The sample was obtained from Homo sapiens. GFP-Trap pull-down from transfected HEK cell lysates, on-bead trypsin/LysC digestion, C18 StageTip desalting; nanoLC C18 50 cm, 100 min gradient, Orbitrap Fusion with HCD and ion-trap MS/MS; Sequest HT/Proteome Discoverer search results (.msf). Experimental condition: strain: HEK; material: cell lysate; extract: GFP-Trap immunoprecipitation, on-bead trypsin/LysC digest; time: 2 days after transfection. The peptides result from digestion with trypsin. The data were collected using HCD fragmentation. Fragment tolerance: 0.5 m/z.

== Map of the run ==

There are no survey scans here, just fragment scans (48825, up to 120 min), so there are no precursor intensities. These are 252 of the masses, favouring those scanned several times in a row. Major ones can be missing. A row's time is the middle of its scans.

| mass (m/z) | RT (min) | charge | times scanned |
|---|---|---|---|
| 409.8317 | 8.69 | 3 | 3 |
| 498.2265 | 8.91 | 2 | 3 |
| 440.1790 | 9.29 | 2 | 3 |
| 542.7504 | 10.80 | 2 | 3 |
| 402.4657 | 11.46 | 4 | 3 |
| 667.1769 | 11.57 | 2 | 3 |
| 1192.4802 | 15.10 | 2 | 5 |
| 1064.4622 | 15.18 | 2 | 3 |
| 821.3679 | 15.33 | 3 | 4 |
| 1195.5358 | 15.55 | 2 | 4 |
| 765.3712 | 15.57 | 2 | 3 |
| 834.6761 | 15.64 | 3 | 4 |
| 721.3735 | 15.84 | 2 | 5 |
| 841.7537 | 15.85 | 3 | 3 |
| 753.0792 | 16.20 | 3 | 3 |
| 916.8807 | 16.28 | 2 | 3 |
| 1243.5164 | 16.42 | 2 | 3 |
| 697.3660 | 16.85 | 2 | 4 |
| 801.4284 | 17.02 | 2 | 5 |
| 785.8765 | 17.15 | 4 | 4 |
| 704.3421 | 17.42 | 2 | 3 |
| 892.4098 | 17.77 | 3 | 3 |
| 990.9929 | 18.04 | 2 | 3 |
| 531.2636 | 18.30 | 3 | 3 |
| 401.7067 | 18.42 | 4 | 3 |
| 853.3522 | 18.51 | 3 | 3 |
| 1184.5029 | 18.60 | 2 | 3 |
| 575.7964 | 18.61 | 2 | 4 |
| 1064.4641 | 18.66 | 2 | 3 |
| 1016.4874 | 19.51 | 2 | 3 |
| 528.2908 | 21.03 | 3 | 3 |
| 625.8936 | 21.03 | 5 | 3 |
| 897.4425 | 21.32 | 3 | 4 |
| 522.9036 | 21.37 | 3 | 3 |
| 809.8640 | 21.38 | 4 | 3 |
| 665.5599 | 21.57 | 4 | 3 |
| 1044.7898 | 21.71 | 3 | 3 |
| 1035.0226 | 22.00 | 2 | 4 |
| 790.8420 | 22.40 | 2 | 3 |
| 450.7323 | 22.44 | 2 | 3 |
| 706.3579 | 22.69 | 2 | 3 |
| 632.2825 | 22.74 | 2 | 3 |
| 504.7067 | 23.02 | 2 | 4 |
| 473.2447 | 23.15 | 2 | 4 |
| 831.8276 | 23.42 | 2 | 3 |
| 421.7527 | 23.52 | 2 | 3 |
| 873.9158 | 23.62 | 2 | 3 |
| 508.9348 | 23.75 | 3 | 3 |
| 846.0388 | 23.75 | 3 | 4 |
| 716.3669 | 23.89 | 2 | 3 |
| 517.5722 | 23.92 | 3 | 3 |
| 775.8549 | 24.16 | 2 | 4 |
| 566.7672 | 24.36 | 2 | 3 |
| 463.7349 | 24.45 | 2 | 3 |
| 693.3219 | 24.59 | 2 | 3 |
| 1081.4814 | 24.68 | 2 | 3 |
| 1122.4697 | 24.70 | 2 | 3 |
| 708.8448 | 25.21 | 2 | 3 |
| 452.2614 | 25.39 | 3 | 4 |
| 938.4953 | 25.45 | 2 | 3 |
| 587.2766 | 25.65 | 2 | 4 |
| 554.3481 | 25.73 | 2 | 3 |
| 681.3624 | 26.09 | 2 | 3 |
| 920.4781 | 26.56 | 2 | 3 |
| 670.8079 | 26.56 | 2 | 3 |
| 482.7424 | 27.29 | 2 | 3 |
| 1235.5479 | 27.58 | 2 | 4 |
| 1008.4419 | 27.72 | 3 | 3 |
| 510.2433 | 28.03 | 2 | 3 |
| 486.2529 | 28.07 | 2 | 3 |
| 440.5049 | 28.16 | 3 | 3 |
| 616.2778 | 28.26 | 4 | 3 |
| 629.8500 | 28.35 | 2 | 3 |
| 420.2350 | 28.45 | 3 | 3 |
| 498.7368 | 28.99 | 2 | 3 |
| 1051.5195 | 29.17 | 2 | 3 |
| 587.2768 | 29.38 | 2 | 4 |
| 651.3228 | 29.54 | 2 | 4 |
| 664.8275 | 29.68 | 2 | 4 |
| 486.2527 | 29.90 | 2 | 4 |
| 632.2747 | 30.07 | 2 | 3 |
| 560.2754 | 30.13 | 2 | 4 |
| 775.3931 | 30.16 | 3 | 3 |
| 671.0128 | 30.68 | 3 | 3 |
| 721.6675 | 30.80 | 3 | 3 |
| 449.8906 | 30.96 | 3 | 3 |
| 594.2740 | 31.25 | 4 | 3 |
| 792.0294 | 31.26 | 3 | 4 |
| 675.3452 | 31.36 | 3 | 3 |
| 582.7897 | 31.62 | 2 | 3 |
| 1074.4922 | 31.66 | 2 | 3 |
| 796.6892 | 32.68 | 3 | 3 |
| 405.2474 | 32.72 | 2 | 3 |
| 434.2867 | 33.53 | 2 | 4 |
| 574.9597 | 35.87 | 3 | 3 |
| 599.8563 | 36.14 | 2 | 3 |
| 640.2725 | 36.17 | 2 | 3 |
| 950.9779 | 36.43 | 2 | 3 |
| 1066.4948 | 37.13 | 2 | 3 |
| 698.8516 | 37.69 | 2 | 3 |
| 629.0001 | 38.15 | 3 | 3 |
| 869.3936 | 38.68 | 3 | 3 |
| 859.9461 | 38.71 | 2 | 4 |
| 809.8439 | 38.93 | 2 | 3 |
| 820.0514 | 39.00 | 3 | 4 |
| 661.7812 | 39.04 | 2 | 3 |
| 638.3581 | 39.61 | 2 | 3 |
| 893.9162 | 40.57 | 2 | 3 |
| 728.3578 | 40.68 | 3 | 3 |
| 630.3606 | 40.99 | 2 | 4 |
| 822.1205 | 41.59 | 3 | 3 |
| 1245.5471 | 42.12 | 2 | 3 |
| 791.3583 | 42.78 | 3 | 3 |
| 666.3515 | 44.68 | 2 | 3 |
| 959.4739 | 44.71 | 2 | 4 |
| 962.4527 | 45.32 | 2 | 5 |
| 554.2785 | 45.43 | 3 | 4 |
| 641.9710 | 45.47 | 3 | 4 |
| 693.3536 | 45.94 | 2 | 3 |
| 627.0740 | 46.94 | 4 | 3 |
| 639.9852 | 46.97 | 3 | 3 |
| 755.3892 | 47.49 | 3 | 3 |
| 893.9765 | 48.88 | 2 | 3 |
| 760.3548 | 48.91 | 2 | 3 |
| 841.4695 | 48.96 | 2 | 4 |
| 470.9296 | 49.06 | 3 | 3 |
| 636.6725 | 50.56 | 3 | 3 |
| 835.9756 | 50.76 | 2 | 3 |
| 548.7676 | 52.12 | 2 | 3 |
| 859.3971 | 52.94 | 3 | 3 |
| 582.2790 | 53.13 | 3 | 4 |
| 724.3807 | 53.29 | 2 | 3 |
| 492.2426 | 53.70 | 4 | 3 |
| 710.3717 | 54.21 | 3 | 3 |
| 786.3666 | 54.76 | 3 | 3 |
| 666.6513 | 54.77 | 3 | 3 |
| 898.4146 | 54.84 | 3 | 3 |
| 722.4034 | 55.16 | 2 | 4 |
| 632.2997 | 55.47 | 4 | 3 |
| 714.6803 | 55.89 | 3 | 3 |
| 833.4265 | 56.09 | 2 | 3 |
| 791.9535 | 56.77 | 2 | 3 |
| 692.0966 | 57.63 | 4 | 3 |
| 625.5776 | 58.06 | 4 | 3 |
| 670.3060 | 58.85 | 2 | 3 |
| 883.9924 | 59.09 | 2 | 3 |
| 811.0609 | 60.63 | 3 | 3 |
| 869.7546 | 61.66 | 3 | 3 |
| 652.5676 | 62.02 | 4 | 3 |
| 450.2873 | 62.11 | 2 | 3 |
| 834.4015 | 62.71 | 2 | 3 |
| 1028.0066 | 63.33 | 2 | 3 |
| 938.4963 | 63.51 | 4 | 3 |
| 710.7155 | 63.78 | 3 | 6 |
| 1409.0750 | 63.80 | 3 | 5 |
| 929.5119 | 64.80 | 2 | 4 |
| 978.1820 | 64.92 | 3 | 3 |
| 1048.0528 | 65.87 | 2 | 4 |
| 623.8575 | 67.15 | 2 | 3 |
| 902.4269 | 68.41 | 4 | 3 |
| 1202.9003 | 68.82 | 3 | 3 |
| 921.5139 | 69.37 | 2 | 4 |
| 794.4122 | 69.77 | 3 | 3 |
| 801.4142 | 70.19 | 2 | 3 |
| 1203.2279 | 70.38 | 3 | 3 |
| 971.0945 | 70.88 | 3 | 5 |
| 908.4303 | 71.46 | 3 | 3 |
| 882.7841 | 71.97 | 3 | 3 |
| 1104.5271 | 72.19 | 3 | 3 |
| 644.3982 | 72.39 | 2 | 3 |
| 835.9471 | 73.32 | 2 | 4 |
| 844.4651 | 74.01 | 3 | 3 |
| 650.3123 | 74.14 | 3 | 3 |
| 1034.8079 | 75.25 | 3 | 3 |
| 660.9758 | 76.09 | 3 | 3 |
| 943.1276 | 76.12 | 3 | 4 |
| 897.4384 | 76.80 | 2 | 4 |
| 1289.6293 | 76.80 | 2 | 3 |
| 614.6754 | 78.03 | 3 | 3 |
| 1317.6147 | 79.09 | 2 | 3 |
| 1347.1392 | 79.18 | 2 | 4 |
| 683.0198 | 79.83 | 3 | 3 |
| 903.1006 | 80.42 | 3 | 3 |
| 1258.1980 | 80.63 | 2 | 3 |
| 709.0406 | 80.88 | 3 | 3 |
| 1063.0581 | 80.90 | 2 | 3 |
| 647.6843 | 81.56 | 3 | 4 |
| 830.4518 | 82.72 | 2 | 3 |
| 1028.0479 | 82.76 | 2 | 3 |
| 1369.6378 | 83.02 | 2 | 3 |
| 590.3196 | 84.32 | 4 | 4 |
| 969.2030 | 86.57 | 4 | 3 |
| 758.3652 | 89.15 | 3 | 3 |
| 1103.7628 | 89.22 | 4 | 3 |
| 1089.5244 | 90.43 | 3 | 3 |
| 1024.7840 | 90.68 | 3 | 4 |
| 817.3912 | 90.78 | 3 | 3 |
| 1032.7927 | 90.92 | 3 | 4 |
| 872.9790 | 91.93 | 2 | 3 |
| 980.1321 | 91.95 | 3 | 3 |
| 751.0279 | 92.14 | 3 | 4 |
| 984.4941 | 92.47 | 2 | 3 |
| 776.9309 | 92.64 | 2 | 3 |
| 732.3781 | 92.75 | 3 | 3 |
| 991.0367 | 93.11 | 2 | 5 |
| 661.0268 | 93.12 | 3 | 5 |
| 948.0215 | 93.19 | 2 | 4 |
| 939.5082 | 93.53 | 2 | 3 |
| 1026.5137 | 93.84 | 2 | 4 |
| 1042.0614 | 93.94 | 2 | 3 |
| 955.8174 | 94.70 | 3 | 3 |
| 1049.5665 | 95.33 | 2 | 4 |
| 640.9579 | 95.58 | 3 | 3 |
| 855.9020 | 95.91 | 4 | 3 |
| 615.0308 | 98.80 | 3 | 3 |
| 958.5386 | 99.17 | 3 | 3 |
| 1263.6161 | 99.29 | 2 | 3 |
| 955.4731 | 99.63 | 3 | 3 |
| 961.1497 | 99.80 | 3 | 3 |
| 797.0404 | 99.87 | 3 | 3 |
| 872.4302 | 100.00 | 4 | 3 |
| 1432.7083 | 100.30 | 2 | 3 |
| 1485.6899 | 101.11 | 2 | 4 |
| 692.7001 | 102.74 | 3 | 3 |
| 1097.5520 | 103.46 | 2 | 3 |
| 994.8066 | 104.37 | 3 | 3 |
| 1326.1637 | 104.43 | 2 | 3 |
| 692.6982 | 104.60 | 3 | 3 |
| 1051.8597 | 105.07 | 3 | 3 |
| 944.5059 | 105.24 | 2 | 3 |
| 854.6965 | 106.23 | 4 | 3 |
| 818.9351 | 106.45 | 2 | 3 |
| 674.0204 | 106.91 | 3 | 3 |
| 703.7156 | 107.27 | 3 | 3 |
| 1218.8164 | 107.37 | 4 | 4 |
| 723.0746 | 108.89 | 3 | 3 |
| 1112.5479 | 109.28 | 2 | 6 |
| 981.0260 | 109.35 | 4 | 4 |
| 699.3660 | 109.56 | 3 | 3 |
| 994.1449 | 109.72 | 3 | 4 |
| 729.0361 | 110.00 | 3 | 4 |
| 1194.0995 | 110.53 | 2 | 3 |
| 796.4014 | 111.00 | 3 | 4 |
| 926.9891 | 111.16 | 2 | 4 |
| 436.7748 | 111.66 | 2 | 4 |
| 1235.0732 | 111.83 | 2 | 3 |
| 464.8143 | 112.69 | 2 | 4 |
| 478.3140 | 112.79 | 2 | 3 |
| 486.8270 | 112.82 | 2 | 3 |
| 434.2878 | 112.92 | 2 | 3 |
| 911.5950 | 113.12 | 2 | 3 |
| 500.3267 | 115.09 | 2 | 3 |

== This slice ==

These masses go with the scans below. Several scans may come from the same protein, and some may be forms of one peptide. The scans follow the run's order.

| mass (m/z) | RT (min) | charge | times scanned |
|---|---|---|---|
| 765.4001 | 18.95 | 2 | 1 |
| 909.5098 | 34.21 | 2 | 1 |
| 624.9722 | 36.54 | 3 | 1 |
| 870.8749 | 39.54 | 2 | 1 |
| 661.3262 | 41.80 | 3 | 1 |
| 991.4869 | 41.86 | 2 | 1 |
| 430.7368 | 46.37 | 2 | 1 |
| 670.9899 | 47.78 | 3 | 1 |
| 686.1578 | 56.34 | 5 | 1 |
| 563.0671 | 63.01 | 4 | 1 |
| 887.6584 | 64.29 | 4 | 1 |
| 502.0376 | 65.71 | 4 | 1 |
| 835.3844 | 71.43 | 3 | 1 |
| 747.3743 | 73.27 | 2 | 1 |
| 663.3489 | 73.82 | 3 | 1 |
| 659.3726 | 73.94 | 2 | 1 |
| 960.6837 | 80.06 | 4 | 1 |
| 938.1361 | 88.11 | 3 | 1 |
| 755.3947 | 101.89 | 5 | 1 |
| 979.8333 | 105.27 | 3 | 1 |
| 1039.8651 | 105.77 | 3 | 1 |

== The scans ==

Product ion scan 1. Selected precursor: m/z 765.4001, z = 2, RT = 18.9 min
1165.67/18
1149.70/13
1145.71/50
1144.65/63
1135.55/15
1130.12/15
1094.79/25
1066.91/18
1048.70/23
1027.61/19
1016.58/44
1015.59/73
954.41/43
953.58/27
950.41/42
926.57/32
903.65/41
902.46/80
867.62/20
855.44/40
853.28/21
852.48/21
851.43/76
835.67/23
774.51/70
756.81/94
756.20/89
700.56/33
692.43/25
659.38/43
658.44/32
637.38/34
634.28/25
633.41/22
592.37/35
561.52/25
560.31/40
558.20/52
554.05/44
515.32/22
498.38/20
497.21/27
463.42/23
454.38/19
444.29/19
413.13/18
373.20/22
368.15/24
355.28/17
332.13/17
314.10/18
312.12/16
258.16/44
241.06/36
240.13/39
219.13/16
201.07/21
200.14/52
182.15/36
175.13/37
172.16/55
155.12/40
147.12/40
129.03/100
Ions assigned: 175.13 y1; 240.13 b2-H2O; 258.16 b2; 368.15 b3-H2O; 497.21 b4-H2O; 515.32 b4; 560.31 y5; 659.38 y6; 756.20 prec-H2O^2+; 774.51 y7; 902.46 y8; 903.65 y8 M+1; 1015.59 y9; 1016.58 y9 M+1; 1027.61 b9; 1144.65 y10; 1145.71 y10 M+1
Match: EQKELQDVGQSLR - 99%

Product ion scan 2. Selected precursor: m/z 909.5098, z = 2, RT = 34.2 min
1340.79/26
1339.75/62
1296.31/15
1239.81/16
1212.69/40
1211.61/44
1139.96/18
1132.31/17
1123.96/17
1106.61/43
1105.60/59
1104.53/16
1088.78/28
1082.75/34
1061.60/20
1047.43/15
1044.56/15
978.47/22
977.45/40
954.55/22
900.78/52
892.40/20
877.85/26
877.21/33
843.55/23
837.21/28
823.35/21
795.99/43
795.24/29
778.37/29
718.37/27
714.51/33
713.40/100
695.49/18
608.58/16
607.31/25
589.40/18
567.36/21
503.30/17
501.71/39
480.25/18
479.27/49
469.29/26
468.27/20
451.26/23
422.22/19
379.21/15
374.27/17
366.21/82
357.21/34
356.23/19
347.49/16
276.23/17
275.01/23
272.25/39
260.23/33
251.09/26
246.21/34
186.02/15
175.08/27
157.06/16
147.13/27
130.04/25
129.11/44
Ions assigned: 129.11 y1-H2O; 147.13 y1; 246.21 y2; 356.23 y3-H2O; 357.21 y3-NH3; 366.21 b3; 374.27 y3; 451.26 a4; 479.27 b4; 480.25 b4 M+1; 503.30 y4; 589.40 b5-H2O; 607.31 b5; 695.49 y6-H2O; 713.40 y6; 714.51 y6 M+1; 718.37 b6-H2O; 900.78 prec-H2O^2+; 954.55 y8; 977.45 b8; 978.47 b8 M+1; 1082.75 y9; 1105.60 b9; 1106.61 b9 M+1; 1211.61 y10; 1212.69 y10 M+1; 1339.75 y11; 1340.79 y11 M+1
Match: IDHLKEQLQPLEQVK - 99%

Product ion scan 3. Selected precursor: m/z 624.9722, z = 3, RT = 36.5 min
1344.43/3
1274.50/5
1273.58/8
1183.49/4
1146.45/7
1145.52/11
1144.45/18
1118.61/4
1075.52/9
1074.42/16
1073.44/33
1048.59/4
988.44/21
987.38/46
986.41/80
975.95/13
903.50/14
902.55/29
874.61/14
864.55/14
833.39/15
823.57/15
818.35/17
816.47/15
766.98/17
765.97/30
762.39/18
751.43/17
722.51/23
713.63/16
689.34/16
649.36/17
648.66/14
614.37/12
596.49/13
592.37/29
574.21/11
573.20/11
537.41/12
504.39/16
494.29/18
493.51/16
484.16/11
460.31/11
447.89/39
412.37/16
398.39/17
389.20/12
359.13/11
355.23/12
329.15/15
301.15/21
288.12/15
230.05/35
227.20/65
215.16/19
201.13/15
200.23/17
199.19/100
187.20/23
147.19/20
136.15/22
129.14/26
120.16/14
Ions assigned: 129.14 y1-H2O; 147.19 y1; 199.19 a2; 227.20 b2; 355.23 y3; 537.41 y10^2+; 573.20 y11^2+; 592.37 b12^2+; 689.34 y6; 818.35 y7; 823.57 y16^2+; 986.41 y9; 987.38 y9 M+1; 1073.44 y10; 1074.42 y10 M+1; 1144.45 y11; 1145.52 y11 M+1; 1183.49 b12; 1273.58 y12; 1274.50 y12 M+1; 1344.43 y13
Match: LIITSAEASPAECCQHAK at M+1 - 90%

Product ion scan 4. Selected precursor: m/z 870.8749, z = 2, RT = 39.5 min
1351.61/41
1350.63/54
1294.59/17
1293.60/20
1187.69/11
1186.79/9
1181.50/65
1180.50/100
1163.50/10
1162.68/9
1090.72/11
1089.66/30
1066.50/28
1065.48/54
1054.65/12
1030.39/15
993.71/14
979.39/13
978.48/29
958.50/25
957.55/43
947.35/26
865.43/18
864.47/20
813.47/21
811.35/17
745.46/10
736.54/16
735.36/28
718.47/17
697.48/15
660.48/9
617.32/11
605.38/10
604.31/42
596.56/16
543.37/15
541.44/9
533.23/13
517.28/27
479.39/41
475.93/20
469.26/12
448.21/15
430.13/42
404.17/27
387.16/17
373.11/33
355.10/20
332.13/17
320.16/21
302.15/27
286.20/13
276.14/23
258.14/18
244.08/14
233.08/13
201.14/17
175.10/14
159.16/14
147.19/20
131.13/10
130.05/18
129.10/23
Ions assigned: 129.10 y1-H2O; 147.19 y1; 233.08 b2; 258.14 y2-H2O; 276.14 y2; 302.15 b3-H2O; 320.16 b3; 373.11 b4-H2O; 387.16 y3-NH3; 404.17 y3; 430.13 b5-H2O; 448.21 b5; 517.28 y4; 533.23 a6 or y9^2+; 604.31 y5; 605.38 y5 M+1; 735.36 y6; 736.54 y6 M+1; 864.47 y7; 978.48 y8; 979.39 y8 M+1; 1065.48 y9; 1066.50 y9 M+1; 1163.50 y10-NH3; 1180.50 y10; 1181.50 y10 M+1; 1293.60 y11; 1294.59 y11 M+1; 1350.63 y12; 1351.61 y12 M+1
Match: ECSAGLDSNEMSLQEK - 90%

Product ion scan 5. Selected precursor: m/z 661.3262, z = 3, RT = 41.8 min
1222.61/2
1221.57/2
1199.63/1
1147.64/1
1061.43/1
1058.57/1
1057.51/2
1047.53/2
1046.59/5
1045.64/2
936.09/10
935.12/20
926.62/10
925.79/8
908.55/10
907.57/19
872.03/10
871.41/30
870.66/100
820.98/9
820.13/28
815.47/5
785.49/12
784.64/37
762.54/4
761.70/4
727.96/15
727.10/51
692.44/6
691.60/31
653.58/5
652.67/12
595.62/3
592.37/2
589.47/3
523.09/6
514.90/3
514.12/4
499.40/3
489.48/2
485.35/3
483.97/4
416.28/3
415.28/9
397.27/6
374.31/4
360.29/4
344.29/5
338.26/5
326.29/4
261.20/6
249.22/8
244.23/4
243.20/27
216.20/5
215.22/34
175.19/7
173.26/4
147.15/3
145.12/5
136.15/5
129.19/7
Ions assigned: 136.15 Y immonium; 175.19 y1; 215.22 a2; 243.20 b2; 326.29 b3-H2O; 344.29 b3; 360.29 y3; 397.27 b4-H2O; 415.28 b4; 416.28 b4 M+1; 691.60 y11^2+; 727.10 y12^2+; 784.64 y13^2+; 815.47 y6; 820.13 y14^2+; 870.66 y15^2+; 907.57 b9-H2O; 908.55 b9-H2O M+1; 935.12 y16^2+; 1057.51 y8; 1058.57 y8 M+1
Match: LETADAPARLEYYENAR - 99%

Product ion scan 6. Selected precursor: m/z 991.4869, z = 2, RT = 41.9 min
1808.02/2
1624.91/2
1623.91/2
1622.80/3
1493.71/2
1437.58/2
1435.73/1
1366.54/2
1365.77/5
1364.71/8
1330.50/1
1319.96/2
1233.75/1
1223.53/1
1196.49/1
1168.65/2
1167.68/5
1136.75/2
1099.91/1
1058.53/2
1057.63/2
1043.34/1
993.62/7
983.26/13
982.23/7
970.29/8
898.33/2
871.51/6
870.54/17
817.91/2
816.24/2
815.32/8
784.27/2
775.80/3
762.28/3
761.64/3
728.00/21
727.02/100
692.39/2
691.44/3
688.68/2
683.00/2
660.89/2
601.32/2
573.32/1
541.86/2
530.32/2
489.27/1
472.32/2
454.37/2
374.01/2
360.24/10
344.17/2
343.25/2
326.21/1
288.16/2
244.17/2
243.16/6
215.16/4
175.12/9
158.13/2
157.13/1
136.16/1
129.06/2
The same neutral mass as scan 5, in a different charge state and at about the same time. Shared peaks include scan 5's y1, y3, y6, y8, y11^2+, y12^2+, y13^2+ and y15^2+.
Ions assigned: 158.13 y1-NH3; 175.12 y1; 215.16 a2; 243.16 b2; 326.21 b3-H2O; 344.17 b3; 360.24 y3; 472.32 y4-NH3; 489.27 y4; 530.32 b5; 601.32 b6; 691.44 y11^2+; 727.02 y12^2+; 784.27 y13^2+; 815.32 y6; 816.24 y6 M+1; 870.54 y15^2+; 983.26 prec-NH3^2+; 1057.63 y8; 1058.53 y8 M+1; 1167.68 b11; 1168.65 b11 M+1; 1364.71 y11-NH3; 1365.77 y11-NH3 M+1; 1493.71 b13; 1622.80 b14; 1623.91 b14 M+1
Match: LETADAPARLEYYENAR - 99%

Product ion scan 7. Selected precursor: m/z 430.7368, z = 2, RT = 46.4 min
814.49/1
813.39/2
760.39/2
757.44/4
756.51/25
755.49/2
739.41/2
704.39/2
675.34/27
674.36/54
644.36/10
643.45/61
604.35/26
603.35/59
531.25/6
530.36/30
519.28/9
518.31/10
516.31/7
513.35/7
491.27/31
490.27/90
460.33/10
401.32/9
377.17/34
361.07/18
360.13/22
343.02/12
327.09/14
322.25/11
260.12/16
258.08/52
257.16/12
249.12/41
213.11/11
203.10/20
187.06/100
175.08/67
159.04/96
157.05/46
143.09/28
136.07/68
Ions assigned: 157.05 y1-H2O; 159.04 a2; 175.08 y1; 187.06 b2; 257.16 y2-NH3; 258.08 b3; 360.13 y3-NH3; 377.17 y3; 490.27 y4; 491.27 y4 M+1; 603.35 y5; 604.35 y5 M+1; 674.36 y6; 675.34 y6 M+1
Match: DAALLCVR - 90%

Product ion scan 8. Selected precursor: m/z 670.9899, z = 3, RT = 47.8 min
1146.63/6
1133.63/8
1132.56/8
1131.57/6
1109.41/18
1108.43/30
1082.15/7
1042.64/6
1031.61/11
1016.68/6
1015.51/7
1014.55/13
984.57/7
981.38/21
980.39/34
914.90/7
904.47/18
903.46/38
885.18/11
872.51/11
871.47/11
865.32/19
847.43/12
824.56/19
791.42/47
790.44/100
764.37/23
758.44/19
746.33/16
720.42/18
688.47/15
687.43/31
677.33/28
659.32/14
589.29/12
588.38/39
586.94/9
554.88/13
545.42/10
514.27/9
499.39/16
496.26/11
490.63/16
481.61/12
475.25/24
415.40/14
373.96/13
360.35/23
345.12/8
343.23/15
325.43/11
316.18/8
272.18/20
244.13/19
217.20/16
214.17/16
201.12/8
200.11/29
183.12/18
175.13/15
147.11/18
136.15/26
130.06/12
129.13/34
Ions assigned: 129.13 y1-H2O; 136.15 Y immonium; 147.11 y1; 343.23 b3; 360.35 y3; 475.25 y4; 490.63 b9^2+; 496.26 b5-H2O; 514.27 b5; 554.88 b10^2+; 588.38 y5; 589.29 y5 M+1; 677.33 b6; 687.43 y6; 688.47 y6 M+1; 746.33 b7-H2O; 764.37 b7; 790.44 y7; 791.42 y7 M+1; 847.43 b8-H2O; 865.32 b8; 903.46 y8; 904.47 y8 M+1; 980.39 b9; 981.38 b9 M+1; 1014.55 y9-NH3; 1015.51 y9-NH3 M+1; 1031.61 y9; 1108.43 b10; 1109.41 b10 M+1; 1146.63 y10
Match: EGRGNYSTDQLCVLDNVK - 90%

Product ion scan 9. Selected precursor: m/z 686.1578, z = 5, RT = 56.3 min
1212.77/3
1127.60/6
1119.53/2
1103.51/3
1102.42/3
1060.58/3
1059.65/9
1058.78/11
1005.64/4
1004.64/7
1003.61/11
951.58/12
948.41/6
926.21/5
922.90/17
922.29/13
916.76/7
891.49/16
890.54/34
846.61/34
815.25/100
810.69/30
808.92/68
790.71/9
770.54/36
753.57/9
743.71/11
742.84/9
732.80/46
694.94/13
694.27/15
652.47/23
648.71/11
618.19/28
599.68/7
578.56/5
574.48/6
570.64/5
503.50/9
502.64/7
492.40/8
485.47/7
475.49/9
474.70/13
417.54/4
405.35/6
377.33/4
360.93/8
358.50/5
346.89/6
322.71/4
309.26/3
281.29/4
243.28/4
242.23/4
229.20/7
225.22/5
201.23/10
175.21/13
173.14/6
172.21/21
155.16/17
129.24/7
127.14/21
Ions assigned: 155.16 b2-NH3; 172.21 b2; 175.21 y1; 309.26 b4-NH3; 485.47 y4-H2O; 503.50 y4; 574.48 y5; 694.27 y19^3+; 732.80 y20^3+; 770.54 y21^3+; 808.92 b23^3+ or y22^3+; 846.61 b24^3+ or y23^3+; 890.54 y8; 922.29 y25^3+; 926.21 y17^2+; 1003.61 y9; 1119.53 b11
Match: GNPGLHSPMLDLDNDTRPSVLGHLSQTASLKR - 99%

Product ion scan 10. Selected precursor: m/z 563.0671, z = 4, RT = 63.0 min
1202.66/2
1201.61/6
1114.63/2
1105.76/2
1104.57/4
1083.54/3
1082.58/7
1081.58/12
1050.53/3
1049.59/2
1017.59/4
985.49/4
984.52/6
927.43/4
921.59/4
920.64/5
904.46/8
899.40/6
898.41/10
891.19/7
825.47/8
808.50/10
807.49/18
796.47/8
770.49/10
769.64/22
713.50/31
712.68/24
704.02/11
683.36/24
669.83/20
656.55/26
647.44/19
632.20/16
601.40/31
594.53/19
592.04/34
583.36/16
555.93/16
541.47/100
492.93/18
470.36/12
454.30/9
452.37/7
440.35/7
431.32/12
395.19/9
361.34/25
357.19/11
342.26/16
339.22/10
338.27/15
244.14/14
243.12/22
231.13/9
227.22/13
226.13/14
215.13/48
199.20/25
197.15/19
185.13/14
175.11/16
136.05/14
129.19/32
Ions assigned: 175.11 y1; 215.13 a2; 243.12 b2; 338.27 b3-H2O; 342.26 y5^2+; 361.34 y9^3+; 395.19 y10^3+; 431.32 y3; 492.93 y8^2+; 541.47 y9^2+; 592.04 y10^2+; 594.53 y15^3+; 632.20 y16^3+; 647.44 y11-H2O^2+; 656.55 y11^2+; 669.83 y17^3+; 683.36 y5; 704.02 y12-H2O^2+; 712.68 y12^2+ or b6; 769.64 y13^2+; 796.47 y6; 807.49 b7-H2O; 825.47 b7; 891.19 y15^2+; 920.64 b8-H2O; 984.52 y8; 985.49 y8 M+1; 1049.59 b9-H2O; 1050.53 b9-NH3; 1081.58 y9; 1082.58 y9 M+1
Match: ELLLDKLLETPSTLHDQKR - 99%

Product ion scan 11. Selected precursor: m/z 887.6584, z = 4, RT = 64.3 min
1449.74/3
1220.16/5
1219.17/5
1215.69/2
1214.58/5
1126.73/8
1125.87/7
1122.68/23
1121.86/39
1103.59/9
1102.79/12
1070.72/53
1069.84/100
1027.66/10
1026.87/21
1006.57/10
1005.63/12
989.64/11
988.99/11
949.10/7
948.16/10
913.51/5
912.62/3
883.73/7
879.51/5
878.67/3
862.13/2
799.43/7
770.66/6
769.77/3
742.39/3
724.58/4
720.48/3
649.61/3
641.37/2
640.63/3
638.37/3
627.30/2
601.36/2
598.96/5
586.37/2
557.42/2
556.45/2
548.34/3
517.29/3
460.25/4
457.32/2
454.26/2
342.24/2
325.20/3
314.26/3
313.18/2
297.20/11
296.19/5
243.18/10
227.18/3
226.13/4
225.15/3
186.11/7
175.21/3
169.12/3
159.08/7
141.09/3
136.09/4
Ions assigned: 159.08 W immonium; 169.12 b2-NH3; 175.21 y1; 186.11 b2; 225.15 b3-H2O; 226.13 b3-NH3; 243.18 b3; 325.20 b4-NH3; 342.24 b4; 649.61 b11^2+; 912.62 y17^2+; 948.16 y18^2+; 988.99 y26^3+; 1005.63 y19^2+; 1026.87 y27^3+; 1069.84 y20^2+ or y28^3+; 1102.79 y29^3+; 1121.86 y30^3+; 1214.58 b21^2+; 1219.17 y22^2+
Match: ANGVEINREQWIQDAEECDRAGS[-18.0106]VATCQAVM[+15.9949]R - 15% or ANGVEINREQWIQDAEECDRAGSVAT[-18.0106]CQAVM[+15.9949]R - 10% or ANGVEINREQWIQDAEECD[-18.0106]RAGSVATCQAVM[+15.9949]R - 5%
These differ only in where the modification sits.

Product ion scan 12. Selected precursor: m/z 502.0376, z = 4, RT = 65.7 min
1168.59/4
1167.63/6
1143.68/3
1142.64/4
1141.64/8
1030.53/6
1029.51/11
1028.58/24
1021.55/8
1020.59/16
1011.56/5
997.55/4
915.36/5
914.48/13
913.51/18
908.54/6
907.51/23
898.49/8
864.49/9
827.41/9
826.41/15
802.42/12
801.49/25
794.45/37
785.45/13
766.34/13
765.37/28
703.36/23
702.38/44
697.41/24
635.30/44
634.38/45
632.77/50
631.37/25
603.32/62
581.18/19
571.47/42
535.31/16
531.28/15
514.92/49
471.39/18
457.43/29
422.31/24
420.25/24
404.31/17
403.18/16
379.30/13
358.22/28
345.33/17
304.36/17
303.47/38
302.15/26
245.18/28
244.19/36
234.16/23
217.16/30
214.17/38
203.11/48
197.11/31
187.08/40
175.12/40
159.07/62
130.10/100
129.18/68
Ions assigned: 129.18 a2 or y1-H2O; 244.19 y2; 379.30 a4; 457.43 y8^2+; 514.92 y9^2+; 535.31 b5; 571.47 y10^2+; 634.38 b6; 697.41 y6; 765.37 b7; 766.34 b7 M+1; 826.41 y7; 827.41 y7 M+1; 864.49 b8; 913.51 y8; 914.48 y8 M+1; 1011.56 y9-NH3; 1028.58 y9; 1029.51 y9 M+1; 1141.64 y10; 1142.64 y10 M+1
Match: GVLHQVMVLDSEALRIPK - 99%

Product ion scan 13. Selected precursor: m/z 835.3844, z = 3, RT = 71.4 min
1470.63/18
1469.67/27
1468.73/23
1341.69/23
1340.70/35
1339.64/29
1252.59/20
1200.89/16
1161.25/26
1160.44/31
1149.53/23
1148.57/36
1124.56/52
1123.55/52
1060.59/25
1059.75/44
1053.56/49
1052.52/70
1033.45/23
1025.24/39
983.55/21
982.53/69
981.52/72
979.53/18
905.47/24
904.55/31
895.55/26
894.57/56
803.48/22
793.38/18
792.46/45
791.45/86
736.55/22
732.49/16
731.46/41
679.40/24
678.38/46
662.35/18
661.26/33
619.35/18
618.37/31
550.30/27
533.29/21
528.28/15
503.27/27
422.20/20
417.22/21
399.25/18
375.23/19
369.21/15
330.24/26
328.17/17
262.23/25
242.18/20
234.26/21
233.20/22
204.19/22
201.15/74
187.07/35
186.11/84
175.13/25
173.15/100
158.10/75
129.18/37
Ions assigned: 129.18 y1-H2O; 158.10 a2; 186.11 b2; 204.19 y2; 369.21 b4-H2O; 422.20 y4; 533.29 y5-NH3; 550.30 y5; 661.26 y12^2+; 678.38 y6; 679.40 y6 M+1; 736.55 b14^2+; 791.45 y7; 792.46 y7 M+1; 904.55 y8; 1059.75 y19^2+; 1148.57 y10; 1149.53 y10 M+1; 1160.44 y21^2+; 1339.64 b13-NH3
Match: NASNPLAHYDTTADEILQQCDGK - 90%

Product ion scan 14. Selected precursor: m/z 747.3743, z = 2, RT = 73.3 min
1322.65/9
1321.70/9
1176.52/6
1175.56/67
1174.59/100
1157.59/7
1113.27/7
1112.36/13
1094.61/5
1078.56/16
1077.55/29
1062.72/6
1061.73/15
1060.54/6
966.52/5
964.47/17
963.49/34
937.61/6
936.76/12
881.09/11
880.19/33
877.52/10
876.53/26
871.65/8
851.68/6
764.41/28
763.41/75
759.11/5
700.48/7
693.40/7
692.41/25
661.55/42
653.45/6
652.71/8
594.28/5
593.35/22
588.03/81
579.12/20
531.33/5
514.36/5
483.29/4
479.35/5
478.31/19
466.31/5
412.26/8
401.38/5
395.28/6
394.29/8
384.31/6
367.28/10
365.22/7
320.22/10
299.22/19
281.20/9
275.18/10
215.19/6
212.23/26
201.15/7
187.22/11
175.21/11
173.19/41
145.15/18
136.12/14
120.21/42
Ions assigned: 120.21 F immonium; 145.15 a2; 173.19 b2; 175.21 y1; 320.22 b3; 365.22 y3; 478.31 y4; 479.35 y4 M+1; 514.36 b5-NH3; 531.33 b5; 588.03 y11^2+; 593.35 y5; 594.28 y5 M+1; 661.55 y12^2+; 692.41 y6; 693.40 y6 M+1; 763.41 y7; 764.41 y7 M+1; 876.53 y8; 877.52 y8 M+1; 963.49 y9; 964.47 y9 M+1; 1060.54 y10-NH3; 1077.55 y10; 1078.56 y10 M+1; 1157.59 y11-NH3; 1174.59 y11; 1175.56 y11 M+1; 1321.70 y12; 1322.65 y12 M+1
Match: TAFPNSIAVDLCSR - 90%

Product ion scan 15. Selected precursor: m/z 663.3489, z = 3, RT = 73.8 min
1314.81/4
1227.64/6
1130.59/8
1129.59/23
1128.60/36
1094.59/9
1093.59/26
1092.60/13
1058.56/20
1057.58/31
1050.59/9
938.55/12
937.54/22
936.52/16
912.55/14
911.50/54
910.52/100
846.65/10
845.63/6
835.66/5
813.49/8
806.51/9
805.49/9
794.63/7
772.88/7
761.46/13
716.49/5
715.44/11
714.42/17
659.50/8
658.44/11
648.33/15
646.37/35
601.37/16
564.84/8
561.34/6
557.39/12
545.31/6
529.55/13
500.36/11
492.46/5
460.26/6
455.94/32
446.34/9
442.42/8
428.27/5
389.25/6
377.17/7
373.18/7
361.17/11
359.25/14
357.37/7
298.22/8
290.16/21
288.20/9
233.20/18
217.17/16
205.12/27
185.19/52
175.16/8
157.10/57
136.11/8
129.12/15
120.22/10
Ions assigned: 120.22 F immonium; 157.10 y1-H2O or a2; 175.16 y1; 185.19 b2; 298.22 b3; 373.18 a4; 377.17 y10^3+; 455.94 y8^2+; 460.26 a5; 500.36 y4; 529.55 y9^2+; 564.84 y10^2+; 601.37 y5; 646.37 a7; 714.42 y6; 761.46 b8; 794.63 y15^2+; 910.52 y8; 911.50 y8 M+1; 1057.58 y9; 1058.56 y9 M+1; 1128.60 y10; 1129.59 y10 M+1; 1227.64 y11; 1314.81 y12
Match: LALCSADSVAFPVLTHSTR - 90%

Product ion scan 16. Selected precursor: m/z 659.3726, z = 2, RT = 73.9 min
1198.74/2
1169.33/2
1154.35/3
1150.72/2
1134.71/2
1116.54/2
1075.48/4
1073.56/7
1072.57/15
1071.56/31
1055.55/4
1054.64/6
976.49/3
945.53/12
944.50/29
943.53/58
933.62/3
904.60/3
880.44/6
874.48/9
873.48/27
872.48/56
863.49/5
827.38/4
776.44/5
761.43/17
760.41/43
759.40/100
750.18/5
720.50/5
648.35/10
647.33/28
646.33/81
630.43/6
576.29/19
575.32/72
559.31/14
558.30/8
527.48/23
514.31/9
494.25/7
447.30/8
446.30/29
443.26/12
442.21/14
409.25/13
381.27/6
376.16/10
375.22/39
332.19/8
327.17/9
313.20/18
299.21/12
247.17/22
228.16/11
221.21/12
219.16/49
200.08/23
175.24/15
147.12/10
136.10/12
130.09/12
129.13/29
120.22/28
Ions assigned: 175.24 y1; 219.16 a2; 247.17 b2; 375.22 y3 or b3; 446.30 b4; 447.30 b4 M+1; 527.48 y10-H2O^2+; 558.30 y5-NH3; 559.31 b5; 575.32 y5; 576.29 y5 M+1; 646.33 y6; 647.33 y6 M+1; 759.40 y7; 760.41 y7 M+1; 872.48 y8; 873.48 y8 M+1; 943.53 y9; 944.50 y9 M+1; 1054.64 y10-NH3; 1055.55 y10-NH3 M+1; 1071.56 y10; 1072.57 y10 M+1
Match: FVQALLAPCSLR - 90%

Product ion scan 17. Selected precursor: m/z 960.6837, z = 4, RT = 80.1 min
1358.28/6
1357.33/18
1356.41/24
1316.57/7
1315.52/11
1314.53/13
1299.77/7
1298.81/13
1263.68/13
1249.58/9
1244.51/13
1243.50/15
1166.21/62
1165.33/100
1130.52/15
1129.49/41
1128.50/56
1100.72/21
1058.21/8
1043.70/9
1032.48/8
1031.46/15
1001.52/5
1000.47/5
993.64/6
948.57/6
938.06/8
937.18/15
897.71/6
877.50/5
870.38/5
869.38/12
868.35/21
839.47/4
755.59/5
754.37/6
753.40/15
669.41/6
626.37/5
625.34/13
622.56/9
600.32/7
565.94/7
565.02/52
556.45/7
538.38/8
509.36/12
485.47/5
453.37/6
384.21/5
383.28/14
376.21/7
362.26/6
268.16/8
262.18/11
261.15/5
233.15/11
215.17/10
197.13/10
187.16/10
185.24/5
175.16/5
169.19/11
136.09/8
Ions assigned: 136.09 Y immonium; 175.16 y1; 187.16 a2; 197.13 b2-H2O; 215.17 b2; 262.18 y2; 268.16 b3-H2O; 565.02 y9^2+; 622.56 y10^2+; 625.34 y5; 626.37 y5 M+1; 669.41 b7; 753.40 y6; 754.37 y6 M+1; 868.35 y7; 869.38 y7 M+1; 877.50 b9; 937.18 b26^3+ or b17^2+; 948.57 b10; 1031.46 y8; 1032.48 y8 M+1; 1043.70 b19^2+; 1128.50 y9; 1129.49 y9 M+1; 1165.33 b21^2+; 1243.50 y10; 1244.51 y10 M+1; 1263.68 b23^2+; 1314.53 y11; 1315.52 y11 M+1
Match: ITAAQALAHAYFAQ(deam)YHDPDDEPVADPYDQSFESR - 75% or ITAAQALAHAYFAQYHDPDDEPVADPYDQSFESR at M+1 - 5%
The extra dalton could be deamidation or an isotope peak.

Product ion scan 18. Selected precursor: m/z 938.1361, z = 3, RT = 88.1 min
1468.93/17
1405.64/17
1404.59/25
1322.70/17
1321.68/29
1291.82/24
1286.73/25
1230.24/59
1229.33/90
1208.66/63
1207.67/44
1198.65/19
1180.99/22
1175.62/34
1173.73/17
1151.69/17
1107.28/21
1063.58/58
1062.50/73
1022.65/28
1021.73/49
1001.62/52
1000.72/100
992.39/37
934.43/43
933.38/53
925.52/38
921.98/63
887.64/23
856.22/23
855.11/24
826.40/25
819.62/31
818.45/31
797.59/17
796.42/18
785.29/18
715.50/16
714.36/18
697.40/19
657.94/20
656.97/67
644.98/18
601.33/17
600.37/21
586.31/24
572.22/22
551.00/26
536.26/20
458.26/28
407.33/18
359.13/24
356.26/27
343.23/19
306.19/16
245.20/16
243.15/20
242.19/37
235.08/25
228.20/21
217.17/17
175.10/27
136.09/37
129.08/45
Ions assigned: 129.08 b2; 175.10 y1; 242.19 b3; 356.26 b4; 407.33 b8^2+; 600.37 y5 or b6; 697.40 b7-NH3 or y6-H2O; 714.36 b7; 796.42 b8-NH3; 818.45 y7; 819.62 b15^2+; 887.64 y15^2+; 933.38 y8; 1000.72 y17^2+; 1062.50 y9; 1063.58 y9 M+1; 1107.28 y19^2+ or b20^2+; 1175.62 y10; 1180.99 y20^2+; 1229.33 y21^2+; 1404.59 y12; 1405.64 y12 M+1
Match: AGINPFNVPEKQLNDIEDCDLNVVR - 90%

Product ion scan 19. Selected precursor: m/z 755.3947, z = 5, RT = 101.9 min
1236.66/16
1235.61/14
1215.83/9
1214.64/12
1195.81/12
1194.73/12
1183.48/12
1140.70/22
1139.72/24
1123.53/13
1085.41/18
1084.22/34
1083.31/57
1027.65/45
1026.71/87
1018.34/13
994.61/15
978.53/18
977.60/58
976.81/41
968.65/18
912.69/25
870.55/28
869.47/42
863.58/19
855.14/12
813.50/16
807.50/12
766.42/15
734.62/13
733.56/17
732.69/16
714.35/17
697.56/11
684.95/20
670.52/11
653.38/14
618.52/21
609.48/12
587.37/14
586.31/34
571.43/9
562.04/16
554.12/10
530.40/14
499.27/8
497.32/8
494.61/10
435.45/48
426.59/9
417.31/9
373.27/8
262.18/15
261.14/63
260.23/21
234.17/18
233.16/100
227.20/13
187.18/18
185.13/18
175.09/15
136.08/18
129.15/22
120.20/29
Ions assigned: 120.20 F immonium; 175.09 y1; 233.16 a2; 261.14 b2; 417.31 y3; 435.45 y7^2+; 530.40 y4; 855.14 y14^2+; 869.47 y7; 870.55 y7 M+1; 912.69 y15^2+; 976.81 y16^2+; 1026.71 y17^2+; 1083.31 y18^2+; 1123.53 b10; 1139.72 y19^2+; 1214.64 y10; 1215.83 y10 M+1; 1236.66 b11
Match: LFLTATLHEPIMQLLVEDEDHLETDPNKLIER - 99%

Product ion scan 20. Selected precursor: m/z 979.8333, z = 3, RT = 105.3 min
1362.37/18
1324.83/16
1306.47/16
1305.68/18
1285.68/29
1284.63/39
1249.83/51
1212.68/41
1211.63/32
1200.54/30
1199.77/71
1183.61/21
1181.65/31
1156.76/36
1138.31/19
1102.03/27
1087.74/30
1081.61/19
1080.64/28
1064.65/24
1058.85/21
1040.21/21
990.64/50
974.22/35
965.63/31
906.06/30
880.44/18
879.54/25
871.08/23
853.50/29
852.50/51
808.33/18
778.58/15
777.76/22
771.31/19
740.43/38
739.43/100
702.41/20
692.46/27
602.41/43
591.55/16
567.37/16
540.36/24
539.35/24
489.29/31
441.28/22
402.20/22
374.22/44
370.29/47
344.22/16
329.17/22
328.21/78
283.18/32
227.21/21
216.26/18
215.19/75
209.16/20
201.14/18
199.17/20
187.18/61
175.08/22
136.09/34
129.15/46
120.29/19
Ions assigned: 175.08 y1; 187.18 a2; 215.19 b2; 328.21 b3; 370.29 y6^2+; 374.22 y3; 441.28 b4; 489.29 y4; 591.55 y10^2+; 602.41 y5; 692.46 y12^2+; 739.43 y6; 740.43 y6 M+1; 771.31 y20^3+; 777.76 b14^2+; 852.50 y7; 853.50 y7 M+1; 871.08 y23^3+; 879.54 b8; 880.44 b8 M+1; 965.63 y8; 974.22 prec-H2O^3+; 1064.65 b10; 1080.64 y9; 1081.61 y9 M+1; 1087.74 y19^2+; 1181.65 y10; 1199.77 y21^2+; 1211.63 b11; 1284.63 y11; 1285.68 y11 M+1; 1305.68 y23^2+; 1324.83 b12; 1362.37 y24^2+
Match: TLLIVSHDQGFLDDVCTDIIHLDAQR - 90%

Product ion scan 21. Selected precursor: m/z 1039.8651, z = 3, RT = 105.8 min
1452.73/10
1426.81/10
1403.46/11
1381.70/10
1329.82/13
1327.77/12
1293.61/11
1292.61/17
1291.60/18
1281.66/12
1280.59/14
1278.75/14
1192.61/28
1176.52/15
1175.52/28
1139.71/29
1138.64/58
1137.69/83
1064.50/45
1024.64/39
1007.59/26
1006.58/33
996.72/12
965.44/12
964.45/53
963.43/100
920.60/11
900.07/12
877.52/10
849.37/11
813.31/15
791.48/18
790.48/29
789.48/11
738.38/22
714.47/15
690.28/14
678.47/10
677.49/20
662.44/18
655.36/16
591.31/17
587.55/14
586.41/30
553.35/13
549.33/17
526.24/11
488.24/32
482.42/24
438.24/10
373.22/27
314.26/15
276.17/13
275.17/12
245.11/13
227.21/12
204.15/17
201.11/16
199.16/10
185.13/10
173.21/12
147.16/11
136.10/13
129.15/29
Ions assigned: 129.15 y1-H2O; 136.10 Y immonium; 147.16 y1; 199.16 a2; 204.15 y2; 227.21 b2; 275.17 y3; 438.24 y4; 482.42 y9^2+; 553.35 y5; 677.49 b6; 678.47 b6 M+1; 738.38 y7; 790.48 b7; 791.48 b7 M+1; 849.37 y8-NH3; 877.52 b8; 963.43 y9; 964.45 y9 M+1; 1006.58 b9-H2O; 1007.59 b9-H2O M+1; 1024.64 b9; 1064.50 y10; 1137.69 b10; 1138.64 b10 M+1; 1175.52 y11-NH3; 1176.52 y11-NH3 M+1; 1192.61 y11; 1291.60 y12; 1292.61 y12 M+1
Match: LLIEHALSFLPFQDCVVQTPQGQDYAGK - 90%

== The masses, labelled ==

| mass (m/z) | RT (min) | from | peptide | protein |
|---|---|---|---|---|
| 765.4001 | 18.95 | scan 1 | EQKELQDVGQSLR | SASS6 |
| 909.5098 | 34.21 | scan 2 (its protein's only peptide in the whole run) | IDHLKEQLQPLEQVK | MCUB (rests on one peptide) |
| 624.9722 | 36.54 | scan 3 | LIITSAEASPAECCQHAK at M+1 | GAPVD1 |
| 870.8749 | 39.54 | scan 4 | ECSAGLDSNEMSLQEK | HEATR3 |
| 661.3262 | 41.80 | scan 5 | LETADAPARLEYYENAR | IRS4 |
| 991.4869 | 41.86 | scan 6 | LETADAPARLEYYENAR | IRS4 |
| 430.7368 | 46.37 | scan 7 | DAALLCVR | ATAD1 |
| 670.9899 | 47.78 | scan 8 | EGRGNYSTDQLCVLDNVK | HEATR3 |
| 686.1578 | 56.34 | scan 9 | GNPGLHSPMLDLDNDTRPSVLGHLSQTASLKR | EXOC2 |
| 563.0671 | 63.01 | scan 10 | ELLLDKLLETPSTLHDQKR | EXOC2 |
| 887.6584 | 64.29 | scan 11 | ANGVEINREQWIQDAEECDRAGS[-18.0106]VATCQAVM[+15.9949]R (only a guess) | PRPF6, if the peptide is right |
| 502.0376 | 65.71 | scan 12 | GVLHQVMVLDSEALRIPK | DNAJC11 |
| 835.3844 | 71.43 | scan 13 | NASNPLAHYDTTADEILQQCDGK | CBS |
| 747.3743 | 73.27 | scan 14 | TAFPNSIAVDLCSR | HEATR3 |
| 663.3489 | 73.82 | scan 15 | LALCSADSVAFPVLTHSTR | GAPVD1 |
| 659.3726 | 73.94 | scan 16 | FVQALLAPCSLR | LMF2 |
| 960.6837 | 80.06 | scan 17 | ITAAQALAHAYFAQ(deam)YHDPDDEPVADPYDQSFESR (uncertain) | MAPK14, if the peptide is right |
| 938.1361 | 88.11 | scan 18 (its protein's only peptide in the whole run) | AGINPFNVPEKQLNDIEDCDLNVVR | REL (rests on one peptide) |
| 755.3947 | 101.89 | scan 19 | LFLTATLHEPIMQLLVEDEDHLETDPNKLIER | GAPVD1 |
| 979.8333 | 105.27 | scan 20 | TLLIVSHDQGFLDDVCTDIIHLDAQR | ABCF1 |
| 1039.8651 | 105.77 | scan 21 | LLIEHALSFLPFQDCVVQTPQGQDYAGK | UCKL1 |

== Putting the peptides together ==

- Scans 3, 15 and 19: 3 peptides of GTPase-activating protein and VPS9 domain-containing protein 1 (GAPVD1, Q14C86). These scans cover residues 58-75, 194-225 and 1126-1144 of its 1478 residues.
- Scans 4, 8 and 14: 3 peptides of HEAT repeat-containing protein 3 (HEATR3, Q7Z4Q2). These scans cover residues 133-148, 435-448 and 644-661 of its 680 residues.
- Scans 9 and 10: 2 peptides of Exocyst complex component 2 (EXOC2, Q96KP1). These scans cover residues 337-355 and 398-429 of its 924 residues.